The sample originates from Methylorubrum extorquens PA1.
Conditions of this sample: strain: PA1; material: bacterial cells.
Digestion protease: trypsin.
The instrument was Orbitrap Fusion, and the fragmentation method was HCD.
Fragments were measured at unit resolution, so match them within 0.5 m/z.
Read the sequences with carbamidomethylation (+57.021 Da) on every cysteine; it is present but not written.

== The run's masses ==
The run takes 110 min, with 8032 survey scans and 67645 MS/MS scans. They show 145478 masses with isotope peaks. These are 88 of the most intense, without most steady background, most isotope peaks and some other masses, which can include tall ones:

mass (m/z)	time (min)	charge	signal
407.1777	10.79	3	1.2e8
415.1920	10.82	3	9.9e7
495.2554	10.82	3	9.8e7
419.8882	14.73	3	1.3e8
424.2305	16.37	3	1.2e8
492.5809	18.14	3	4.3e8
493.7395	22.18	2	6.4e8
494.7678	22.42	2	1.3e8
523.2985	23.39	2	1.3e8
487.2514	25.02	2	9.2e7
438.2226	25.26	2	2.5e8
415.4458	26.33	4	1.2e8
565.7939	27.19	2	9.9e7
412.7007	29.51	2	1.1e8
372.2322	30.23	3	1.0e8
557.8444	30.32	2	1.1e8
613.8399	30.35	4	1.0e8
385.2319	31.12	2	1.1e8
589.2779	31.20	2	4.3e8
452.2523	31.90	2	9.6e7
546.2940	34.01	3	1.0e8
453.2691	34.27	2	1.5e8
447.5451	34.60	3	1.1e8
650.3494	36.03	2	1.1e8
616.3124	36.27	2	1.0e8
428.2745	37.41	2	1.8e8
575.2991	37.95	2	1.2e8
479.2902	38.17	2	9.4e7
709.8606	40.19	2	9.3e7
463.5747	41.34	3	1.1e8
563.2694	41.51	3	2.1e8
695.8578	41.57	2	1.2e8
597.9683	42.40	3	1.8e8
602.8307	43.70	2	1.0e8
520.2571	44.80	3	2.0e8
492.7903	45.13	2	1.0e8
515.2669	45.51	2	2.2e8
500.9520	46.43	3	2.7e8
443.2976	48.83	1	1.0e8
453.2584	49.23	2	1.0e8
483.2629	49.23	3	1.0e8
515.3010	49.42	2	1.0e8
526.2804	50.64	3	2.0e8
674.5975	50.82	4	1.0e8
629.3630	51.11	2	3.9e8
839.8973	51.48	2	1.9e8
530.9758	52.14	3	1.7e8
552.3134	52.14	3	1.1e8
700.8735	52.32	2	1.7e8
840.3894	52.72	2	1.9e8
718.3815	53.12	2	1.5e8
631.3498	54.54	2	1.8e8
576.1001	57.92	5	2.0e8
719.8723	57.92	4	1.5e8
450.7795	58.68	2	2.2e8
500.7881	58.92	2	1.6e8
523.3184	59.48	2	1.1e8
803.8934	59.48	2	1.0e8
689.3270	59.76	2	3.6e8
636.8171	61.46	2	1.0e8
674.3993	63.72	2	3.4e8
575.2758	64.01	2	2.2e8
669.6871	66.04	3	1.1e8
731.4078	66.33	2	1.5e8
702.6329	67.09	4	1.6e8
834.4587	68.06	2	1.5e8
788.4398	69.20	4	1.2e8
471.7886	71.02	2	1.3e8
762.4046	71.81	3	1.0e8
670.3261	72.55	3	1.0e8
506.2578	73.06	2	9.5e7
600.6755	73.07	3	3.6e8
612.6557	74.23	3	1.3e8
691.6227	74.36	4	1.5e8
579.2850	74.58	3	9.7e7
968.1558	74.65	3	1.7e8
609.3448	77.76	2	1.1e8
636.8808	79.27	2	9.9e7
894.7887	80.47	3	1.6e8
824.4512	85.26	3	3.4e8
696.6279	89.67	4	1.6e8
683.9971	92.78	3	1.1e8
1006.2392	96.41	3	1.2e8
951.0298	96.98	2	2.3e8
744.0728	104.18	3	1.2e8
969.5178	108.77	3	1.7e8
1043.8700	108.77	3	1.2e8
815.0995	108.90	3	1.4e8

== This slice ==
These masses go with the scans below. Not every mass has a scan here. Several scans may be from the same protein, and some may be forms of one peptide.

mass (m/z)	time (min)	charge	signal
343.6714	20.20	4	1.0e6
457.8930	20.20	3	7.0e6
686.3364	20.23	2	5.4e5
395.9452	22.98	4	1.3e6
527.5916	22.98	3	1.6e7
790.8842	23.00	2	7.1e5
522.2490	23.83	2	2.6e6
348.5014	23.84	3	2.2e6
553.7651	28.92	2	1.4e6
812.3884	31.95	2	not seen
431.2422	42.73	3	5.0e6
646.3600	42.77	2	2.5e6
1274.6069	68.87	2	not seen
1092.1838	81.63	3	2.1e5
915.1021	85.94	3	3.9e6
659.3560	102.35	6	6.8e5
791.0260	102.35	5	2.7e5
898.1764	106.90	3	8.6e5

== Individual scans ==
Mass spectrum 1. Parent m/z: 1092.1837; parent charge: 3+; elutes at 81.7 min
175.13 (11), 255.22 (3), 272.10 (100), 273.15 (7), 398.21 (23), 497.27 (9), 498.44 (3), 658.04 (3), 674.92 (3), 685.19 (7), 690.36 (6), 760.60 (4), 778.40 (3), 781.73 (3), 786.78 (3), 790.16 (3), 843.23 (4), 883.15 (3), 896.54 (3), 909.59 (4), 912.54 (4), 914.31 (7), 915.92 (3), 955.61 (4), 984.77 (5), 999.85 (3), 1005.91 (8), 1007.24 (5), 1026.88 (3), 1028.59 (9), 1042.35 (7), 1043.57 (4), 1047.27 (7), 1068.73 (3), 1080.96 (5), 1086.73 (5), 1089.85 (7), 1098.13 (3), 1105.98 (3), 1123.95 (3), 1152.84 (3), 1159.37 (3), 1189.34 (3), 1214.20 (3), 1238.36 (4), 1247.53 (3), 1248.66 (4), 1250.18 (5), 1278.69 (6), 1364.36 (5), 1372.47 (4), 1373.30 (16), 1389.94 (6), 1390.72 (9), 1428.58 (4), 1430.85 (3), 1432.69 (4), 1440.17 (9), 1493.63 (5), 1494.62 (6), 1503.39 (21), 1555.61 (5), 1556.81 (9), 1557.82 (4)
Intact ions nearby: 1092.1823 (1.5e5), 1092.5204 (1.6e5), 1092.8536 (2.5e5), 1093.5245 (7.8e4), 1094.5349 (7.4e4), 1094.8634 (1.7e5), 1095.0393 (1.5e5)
Assigned peaks: y1 +R at 175.13, y2 +P at 272.10, y19++ at 1123.95, b3 +FLH at 398.21, b4 +V at 497.27, b9 at 1028.59, b11 +YG at 1248.66, y2-NH3 at 255.22, y11-H2O at 1428.58, b4 isotope at 498.44
Peptide: FLHVSTDEVYGSLPPDAFFTEESRYDPR
Certainty: strong, 90%
From: dTDP-glucose 4,6-dehydratase (rffG, A0A2N9ARY7, Methylorubrum extorquens)

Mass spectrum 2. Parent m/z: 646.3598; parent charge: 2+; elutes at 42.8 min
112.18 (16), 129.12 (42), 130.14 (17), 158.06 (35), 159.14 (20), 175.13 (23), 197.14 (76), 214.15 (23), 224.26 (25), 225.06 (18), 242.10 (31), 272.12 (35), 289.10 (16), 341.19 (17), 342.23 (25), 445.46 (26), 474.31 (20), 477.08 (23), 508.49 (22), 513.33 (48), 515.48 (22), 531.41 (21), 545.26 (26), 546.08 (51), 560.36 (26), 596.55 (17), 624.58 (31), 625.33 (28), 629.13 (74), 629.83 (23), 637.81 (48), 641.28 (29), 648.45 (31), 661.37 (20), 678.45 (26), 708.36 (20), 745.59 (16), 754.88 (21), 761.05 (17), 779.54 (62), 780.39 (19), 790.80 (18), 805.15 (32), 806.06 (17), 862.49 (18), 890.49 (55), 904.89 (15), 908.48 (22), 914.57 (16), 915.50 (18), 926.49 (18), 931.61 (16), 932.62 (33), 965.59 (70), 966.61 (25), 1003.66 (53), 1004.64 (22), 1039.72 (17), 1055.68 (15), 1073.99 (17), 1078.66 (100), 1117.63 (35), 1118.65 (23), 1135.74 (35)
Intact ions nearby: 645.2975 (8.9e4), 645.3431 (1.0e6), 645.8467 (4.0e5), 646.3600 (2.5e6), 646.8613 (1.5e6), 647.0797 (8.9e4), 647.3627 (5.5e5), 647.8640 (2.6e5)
Assigned peaks: y1 +R at 175.13, y3 +GG at 289.10, y5 +LL at 515.48, y6 +Y at 678.45, y7 +T at 779.54, y8 +E at 908.48, y9 +G at 965.59, y10 +L at 1078.66, b2 +GR at 214.15, b5 +LGE at 513.33, b8 +TYL at 890.49, b9 +L at 1003.66, b11 +GG at 1117.63, b2-NH3 at 197.14, a8 at 862.49, p-H2O++ at 637.81, y7 isotope at 780.39, y9 isotope at 966.61, b9 isotope at 1004.64, b11 isotope at 1118.65
Peptide: GRLGETYLLGGR
Certainty: very strong, 99%
From: dTDP-glucose 4,6-dehydratase (rffG, A0A2N9ARY7, Methylorubrum extorquens)

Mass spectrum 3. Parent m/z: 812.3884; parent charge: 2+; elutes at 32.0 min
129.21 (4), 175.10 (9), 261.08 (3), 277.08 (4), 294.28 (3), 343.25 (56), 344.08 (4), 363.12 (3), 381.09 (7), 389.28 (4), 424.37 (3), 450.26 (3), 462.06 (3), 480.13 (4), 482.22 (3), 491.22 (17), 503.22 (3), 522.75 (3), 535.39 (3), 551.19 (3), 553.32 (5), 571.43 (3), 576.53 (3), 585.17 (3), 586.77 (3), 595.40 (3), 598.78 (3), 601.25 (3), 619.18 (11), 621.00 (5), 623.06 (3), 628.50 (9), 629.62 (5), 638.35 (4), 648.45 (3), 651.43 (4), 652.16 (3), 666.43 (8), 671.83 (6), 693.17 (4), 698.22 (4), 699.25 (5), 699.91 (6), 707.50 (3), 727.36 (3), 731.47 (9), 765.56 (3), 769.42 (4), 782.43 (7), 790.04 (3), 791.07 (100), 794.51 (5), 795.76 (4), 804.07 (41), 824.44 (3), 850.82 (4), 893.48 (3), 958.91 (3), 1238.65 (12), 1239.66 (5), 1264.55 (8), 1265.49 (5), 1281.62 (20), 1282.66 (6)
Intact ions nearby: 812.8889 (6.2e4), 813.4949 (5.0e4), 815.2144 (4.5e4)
Assigned peaks: none made
Peptide: no peptide assigned

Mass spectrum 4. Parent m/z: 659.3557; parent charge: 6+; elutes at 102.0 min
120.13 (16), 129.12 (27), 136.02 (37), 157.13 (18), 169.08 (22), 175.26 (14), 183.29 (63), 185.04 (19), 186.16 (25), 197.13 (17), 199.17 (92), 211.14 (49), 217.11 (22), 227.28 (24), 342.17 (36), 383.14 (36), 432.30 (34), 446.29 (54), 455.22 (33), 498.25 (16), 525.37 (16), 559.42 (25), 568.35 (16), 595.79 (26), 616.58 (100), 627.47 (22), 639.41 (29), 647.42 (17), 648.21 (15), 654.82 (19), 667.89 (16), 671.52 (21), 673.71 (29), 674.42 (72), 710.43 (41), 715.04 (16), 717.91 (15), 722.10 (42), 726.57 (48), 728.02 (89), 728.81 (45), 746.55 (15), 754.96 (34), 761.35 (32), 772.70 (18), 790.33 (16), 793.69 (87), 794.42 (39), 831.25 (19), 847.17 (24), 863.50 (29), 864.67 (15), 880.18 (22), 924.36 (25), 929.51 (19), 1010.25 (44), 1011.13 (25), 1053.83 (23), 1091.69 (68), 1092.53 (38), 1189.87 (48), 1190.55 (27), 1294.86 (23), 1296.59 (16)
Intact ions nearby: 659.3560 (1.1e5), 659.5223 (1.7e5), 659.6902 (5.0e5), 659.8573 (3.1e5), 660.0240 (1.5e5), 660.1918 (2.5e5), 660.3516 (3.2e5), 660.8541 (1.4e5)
Assigned peaks: y1 +R at 175.26, y3 +HA at 383.14, y4 +D at 498.25, y5 +E at 627.47, y6 +V at 726.57, y7 +H at 863.50, y7++ at 432.30, y10++ +DWI at 639.41, y17++ at 1010.25, y18++ +Y at 1091.69, y18+++ at 728.02, y19+++ +V at 761.35, y20++ +P at 1189.87, y20+++ at 793.69, y21+++ +L at 831.25, y22++ +P at 1294.86, b2 +LI at 227.28, b5 +PLM at 568.35, b7 +IL at 794.42, b32+++ at 1190.55, y1-H2O at 157.13, a2 at 199.17, y17+++ or b13-H2O++ at 673.71, imm(Y) at 136.02, y7 isotope at 864.67
Peptide: LIPLMILAALEGKPLPVYGDGLNERDWIHVEDHAR
Certainty: very strong, 99%
From: dTDP-glucose 4,6-dehydratase (rffG, A0A2N9ARY7, Methylorubrum extorquens)

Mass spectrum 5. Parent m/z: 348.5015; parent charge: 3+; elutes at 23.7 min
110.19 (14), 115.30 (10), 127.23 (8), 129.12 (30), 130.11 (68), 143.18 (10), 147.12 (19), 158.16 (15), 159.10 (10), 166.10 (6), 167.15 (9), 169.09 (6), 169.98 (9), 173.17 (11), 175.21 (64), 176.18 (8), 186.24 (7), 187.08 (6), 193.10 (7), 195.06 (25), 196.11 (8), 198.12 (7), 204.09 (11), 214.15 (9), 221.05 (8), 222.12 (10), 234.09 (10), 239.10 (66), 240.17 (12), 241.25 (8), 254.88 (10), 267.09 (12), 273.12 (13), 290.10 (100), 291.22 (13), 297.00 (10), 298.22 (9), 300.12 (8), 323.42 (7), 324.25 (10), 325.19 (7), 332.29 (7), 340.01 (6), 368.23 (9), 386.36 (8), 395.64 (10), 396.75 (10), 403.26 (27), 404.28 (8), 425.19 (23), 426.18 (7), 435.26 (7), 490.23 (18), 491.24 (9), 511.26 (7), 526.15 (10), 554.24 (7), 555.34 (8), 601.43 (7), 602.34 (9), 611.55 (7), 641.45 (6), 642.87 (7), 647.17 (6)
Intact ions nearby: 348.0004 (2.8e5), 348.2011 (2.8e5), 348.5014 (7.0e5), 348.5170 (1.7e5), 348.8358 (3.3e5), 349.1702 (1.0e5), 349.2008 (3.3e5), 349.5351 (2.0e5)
Assigned peaks: y1 +R at 175.21, y2 +D at 290.10, y3 +L at 403.26, y4 +S at 490.23, b2 +TH at 239.10, b3 +W at 425.19, b4 +E at 554.24, b7++ +SLD at 435.26, y2-NH3 at 273.12, b2-H2O at 221.05, imm(H) at 110.19, imm(W) at 159.10, y3 isotope at 404.28
Peptide: THWESLDR
Certainty: very strong, 99%
From: dTDP-glucose 4,6-dehydratase (rffG, A0A2N9ARY7, Methylorubrum extorquens)

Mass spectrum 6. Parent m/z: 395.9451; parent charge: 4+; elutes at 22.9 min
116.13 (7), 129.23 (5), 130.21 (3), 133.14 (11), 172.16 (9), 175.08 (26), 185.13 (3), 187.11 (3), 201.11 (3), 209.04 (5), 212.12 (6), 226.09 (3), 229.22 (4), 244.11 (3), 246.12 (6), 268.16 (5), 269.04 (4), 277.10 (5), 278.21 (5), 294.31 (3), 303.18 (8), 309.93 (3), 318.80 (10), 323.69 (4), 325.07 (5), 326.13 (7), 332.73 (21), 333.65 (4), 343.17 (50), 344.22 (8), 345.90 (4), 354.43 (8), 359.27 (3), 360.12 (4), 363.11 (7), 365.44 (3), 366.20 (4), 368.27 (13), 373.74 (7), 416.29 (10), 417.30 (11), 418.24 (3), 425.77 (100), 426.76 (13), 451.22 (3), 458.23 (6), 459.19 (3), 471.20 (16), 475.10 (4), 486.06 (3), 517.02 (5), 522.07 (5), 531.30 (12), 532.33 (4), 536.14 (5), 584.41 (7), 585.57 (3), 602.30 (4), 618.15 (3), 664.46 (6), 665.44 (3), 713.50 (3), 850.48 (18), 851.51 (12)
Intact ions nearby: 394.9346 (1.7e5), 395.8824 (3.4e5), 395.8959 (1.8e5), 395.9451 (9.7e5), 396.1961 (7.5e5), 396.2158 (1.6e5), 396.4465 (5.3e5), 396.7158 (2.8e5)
Assigned peaks: y1 +R at 175.08, y2 +A at 246.12, y3 +P at 343.17, y3++ at 172.16, y4 +D at 458.23, y5 +C at 618.15, y6++ +I at 366.20, b4 at 536.14, b5 +Q at 664.46, b5++ at 332.73, b6++ +A at 368.27, b7 +D at 850.48, b7++ at 425.77, b5 isotope at 665.44, b7 isotope at 851.51
Peptide: HRLEQADICDPAR
Certainty: very strong, 99%
From: dTDP-glucose 4,6-dehydratase (rffG, A0A2N9ARY7, Methylorubrum extorquens)

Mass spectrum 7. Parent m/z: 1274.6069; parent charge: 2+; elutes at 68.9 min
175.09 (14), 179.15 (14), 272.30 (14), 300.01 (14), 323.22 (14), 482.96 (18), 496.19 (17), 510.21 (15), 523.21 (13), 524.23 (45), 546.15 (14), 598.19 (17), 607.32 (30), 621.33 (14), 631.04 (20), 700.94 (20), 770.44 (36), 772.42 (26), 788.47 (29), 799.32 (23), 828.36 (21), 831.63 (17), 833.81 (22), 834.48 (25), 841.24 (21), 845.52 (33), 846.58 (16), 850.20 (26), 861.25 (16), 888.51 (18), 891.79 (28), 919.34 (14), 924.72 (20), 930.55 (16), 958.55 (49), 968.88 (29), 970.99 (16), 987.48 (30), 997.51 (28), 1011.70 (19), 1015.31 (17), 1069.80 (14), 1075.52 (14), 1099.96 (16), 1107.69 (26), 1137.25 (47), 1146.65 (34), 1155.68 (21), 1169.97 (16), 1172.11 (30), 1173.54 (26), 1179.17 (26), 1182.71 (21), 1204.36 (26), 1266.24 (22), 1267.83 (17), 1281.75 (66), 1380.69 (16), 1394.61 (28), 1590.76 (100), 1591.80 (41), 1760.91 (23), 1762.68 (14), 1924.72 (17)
Assigned peaks: y1 +R at 175.09, y2 +P at 272.30, y10 at 1182.71, y11 +V at 1281.75, y12 +L at 1394.61, y14 +PV at 1590.76, y16 +GL at 1760.91, b4 at 524.23, b6 +TY at 788.47, b7 +G at 845.52, b8 +L at 958.55, b11 +PVL at 1267.83, y20-H2O++ at 1137.25, b5-H2O at 607.32, b6-H2O at 770.44, a4 at 496.19, a8 at 930.55, b7 isotope at 846.58, y14 isotope at 1591.80
Peptide: AWHETYGLPVLVTNCSNNYGPR
Certainty: strong, 90%
From: dTDP-glucose 4,6-dehydratase (rffG, A0A2N9ARY7, Methylorubrum extorquens)

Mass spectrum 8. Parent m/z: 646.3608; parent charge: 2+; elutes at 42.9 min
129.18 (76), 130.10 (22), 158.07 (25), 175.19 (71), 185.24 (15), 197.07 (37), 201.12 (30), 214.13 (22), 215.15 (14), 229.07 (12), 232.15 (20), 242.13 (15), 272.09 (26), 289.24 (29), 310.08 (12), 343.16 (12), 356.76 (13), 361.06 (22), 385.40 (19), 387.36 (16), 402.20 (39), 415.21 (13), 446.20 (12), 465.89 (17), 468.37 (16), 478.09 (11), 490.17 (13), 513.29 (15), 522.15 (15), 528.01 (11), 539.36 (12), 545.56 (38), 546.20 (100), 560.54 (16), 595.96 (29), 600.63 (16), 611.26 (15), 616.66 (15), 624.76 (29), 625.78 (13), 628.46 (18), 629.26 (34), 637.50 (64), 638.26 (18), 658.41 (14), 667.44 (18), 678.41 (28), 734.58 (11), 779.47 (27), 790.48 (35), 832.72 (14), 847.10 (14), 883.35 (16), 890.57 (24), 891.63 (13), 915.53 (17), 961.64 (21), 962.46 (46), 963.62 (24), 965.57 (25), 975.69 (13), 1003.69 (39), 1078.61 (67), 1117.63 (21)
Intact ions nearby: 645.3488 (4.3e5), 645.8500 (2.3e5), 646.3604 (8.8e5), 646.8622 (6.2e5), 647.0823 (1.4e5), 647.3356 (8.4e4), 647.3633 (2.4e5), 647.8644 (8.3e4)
Same precursor as scan 2 and at about the same time. Recurring here: scan 2's b9, b11, y1, y3, y6, y7, y9 and y10.
Assigned peaks: y1 +R at 175.19, y2 +G at 232.15, y3 +G at 289.24, y4 +L at 402.20, y6 +YL at 678.41, y7 +T at 779.47, y9 +GE at 965.57, y10 +L at 1078.61, b2 +GR at 214.13, b5 +LGE at 513.29, b8 +TYL at 890.57, b9 +L at 1003.69, b11 +GG at 1117.63, b2-NH3 at 197.07, p-H2O++ at 637.50, b8 isotope at 891.63
Peptide: GRLGETYLLGGR
Certainty: very strong, 99%
From: dTDP-glucose 4,6-dehydratase (rffG, A0A2N9ARY7, Methylorubrum extorquens)

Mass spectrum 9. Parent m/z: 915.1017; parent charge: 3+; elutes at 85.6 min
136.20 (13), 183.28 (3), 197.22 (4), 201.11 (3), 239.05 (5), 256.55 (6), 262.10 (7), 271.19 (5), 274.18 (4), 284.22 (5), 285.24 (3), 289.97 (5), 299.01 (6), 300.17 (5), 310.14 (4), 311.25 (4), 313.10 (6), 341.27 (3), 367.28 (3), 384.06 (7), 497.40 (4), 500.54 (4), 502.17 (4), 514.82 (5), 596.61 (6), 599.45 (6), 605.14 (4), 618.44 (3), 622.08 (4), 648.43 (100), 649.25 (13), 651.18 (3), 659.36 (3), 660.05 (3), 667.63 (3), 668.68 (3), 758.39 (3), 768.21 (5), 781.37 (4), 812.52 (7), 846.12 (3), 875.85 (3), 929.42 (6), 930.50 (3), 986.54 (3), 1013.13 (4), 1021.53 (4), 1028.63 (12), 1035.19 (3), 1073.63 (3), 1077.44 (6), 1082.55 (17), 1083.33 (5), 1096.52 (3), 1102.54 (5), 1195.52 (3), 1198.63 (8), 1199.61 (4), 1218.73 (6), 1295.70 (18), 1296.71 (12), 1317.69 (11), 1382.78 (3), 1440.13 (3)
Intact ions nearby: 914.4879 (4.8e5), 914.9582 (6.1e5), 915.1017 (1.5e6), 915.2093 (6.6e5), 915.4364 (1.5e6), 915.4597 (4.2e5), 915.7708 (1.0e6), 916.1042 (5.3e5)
Assigned peaks: y8 at 986.54, y10 +PD at 1198.63, y11 +P at 1295.70, y11++ at 648.43, b4 at 497.40, b8 at 929.42, b9 +V at 1028.63, b9++ at 514.82, b12-H2O at 1317.69, imm(Y) at 136.20, b8 isotope at 930.50, y10 isotope at 1199.61, y11 isotope at 1296.71
Peptide: FLHVSTDEVYGSLPPDAFFTEESR
Certainty: strong, 90%
From: dTDP-glucose 4,6-dehydratase (rffG, A0A2N9ARY7, Methylorubrum extorquens)

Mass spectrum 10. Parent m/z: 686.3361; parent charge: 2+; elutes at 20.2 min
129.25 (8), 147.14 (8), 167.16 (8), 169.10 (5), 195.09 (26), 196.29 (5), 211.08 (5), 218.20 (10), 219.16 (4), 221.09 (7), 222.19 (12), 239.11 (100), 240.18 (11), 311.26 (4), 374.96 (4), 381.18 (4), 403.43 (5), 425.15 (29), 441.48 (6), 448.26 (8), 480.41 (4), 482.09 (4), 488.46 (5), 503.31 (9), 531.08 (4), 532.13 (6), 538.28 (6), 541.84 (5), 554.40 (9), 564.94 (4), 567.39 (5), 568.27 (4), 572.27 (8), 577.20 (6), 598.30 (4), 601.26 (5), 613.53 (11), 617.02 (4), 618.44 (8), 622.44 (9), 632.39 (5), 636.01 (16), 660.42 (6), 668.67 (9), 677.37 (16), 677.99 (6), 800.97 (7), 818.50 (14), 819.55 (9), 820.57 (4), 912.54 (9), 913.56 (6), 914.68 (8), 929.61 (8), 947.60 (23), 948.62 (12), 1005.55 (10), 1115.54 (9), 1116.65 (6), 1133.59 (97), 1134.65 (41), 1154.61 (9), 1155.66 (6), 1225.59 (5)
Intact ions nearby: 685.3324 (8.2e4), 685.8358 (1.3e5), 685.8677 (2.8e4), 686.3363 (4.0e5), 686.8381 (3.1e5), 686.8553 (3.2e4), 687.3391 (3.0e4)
Against scan 5, this peptide measures about 328.17 Da heavier. Shared peaks include scan 5's b2, b3 and b4. Shifted by that mass: scan 5's y1 to 503.31 (y4 here), y2 to 618.44 (y5 here), y4 to 818.50 (y7 here).
Assigned peaks: y1 +K at 147.14, y2 +A at 218.20, y4 +RE at 503.31, y5 +D at 618.44, y7 +SL at 818.50, y8 +E at 947.60, y9 +W at 1133.59, y9++ at 567.39, y10++ +H at 636.01, b2 +TH at 239.11, b3 +W at 425.15, b4 +E at 554.40, b9 at 1154.61, b10 +A at 1225.59, b10++ at 613.53, y5-NH3 at 601.26, y8-H2O at 929.61, y9-H2O at 1115.54, b2-H2O at 221.09, a2 at 211.08, p-H2O++ at 677.37, y7 isotope at 819.55, y8 isotope at 948.62, y9 isotope at 1134.65, b9 isotope at 1155.66
Peptide: THWESLDREAK
Certainty: very strong, 99%
From: dTDP-glucose 4,6-dehydratase (rffG, A0A2N9ARY7, Methylorubrum extorquens)

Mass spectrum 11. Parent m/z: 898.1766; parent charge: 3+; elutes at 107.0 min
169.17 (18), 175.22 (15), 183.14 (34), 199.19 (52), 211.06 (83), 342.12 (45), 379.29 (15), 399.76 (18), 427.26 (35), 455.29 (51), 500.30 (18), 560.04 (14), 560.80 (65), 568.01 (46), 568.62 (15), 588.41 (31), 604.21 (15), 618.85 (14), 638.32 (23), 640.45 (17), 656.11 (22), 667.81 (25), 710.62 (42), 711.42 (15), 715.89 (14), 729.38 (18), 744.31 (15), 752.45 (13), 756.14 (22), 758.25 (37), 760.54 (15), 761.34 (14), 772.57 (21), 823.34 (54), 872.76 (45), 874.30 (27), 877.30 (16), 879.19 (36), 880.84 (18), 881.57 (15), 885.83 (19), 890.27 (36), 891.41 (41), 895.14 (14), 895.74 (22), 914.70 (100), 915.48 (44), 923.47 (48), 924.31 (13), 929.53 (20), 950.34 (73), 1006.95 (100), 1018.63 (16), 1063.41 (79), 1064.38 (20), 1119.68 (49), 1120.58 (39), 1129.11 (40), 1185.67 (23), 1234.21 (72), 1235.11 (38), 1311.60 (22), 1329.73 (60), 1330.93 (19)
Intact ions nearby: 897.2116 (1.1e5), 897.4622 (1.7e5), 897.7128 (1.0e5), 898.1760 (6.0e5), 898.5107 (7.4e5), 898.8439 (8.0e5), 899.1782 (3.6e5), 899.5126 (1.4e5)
Assigned peaks: y1 +R at 175.22, y5 at 588.41, y7 +GD at 760.54, y8 +Y at 923.47, y10 +PV at 1119.68, y12 +PL at 1329.73, y13++ +K at 729.38, y14++ +G at 758.25, y16++ +LE at 879.19, y17++ +A at 914.70, y18++ +A at 950.34, y19++ +L at 1006.95, y20++ +I at 1063.41, b5 at 568.62, b12++ at 618.85, b17++ at 885.83, a2 at 199.19, y8 isotope at 924.31, y10 isotope at 1120.58
Peptide: LIPLMILAALEGKPLPVYGDGLNER
Certainty: very strong, 99%
From: dTDP-glucose 4,6-dehydratase (rffG, A0A2N9ARY7, Methylorubrum extorquens)

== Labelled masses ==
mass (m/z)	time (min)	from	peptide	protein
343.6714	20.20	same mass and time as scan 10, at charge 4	THWESLDREAK	rffG
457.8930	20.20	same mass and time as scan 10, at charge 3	THWESLDREAK	rffG
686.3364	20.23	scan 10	THWESLDREAK	rffG
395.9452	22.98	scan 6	HRLEQADICDPAR	rffG
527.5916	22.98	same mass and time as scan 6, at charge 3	HRLEQADICDPAR	rffG
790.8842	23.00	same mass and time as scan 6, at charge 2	HRLEQADICDPAR	rffG
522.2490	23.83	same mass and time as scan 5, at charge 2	THWESLDR	rffG
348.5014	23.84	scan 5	THWESLDR	rffG
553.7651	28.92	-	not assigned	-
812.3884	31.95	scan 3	not assigned	-
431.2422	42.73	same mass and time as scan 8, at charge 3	GRLGETYLLGGR	rffG
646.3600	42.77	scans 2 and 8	GRLGETYLLGGR	rffG
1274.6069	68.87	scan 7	AWHETYGLPVLVTNCSNNYGPR	rffG
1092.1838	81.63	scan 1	FLHVSTDEVYGSLPPDAFFTEESRYDPR	rffG
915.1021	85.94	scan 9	FLHVSTDEVYGSLPPDAFFTEESR	rffG
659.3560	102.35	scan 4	LIPLMILAALEGKPLPVYGDGLNERDWIHVEDHAR	rffG
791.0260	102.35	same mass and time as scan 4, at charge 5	LIPLMILAALEGKPLPVYGDGLNERDWIHVEDHAR	rffG
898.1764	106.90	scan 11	LIPLMILAALEGKPLPVYGDGLNER	rffG

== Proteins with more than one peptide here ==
- Scans 1, 2, 4, 5, 6, 7, 8, 9, 10 and 11: 9 peptides of dTDP-glucose 4,6-dehydratase (rffG, A0A2N9ARY7, Methylorubrum extorquens). These scans cover residues 52-64, 113-123, 128-155, 171-192, 198-232 and 241-252 of its 352 residues.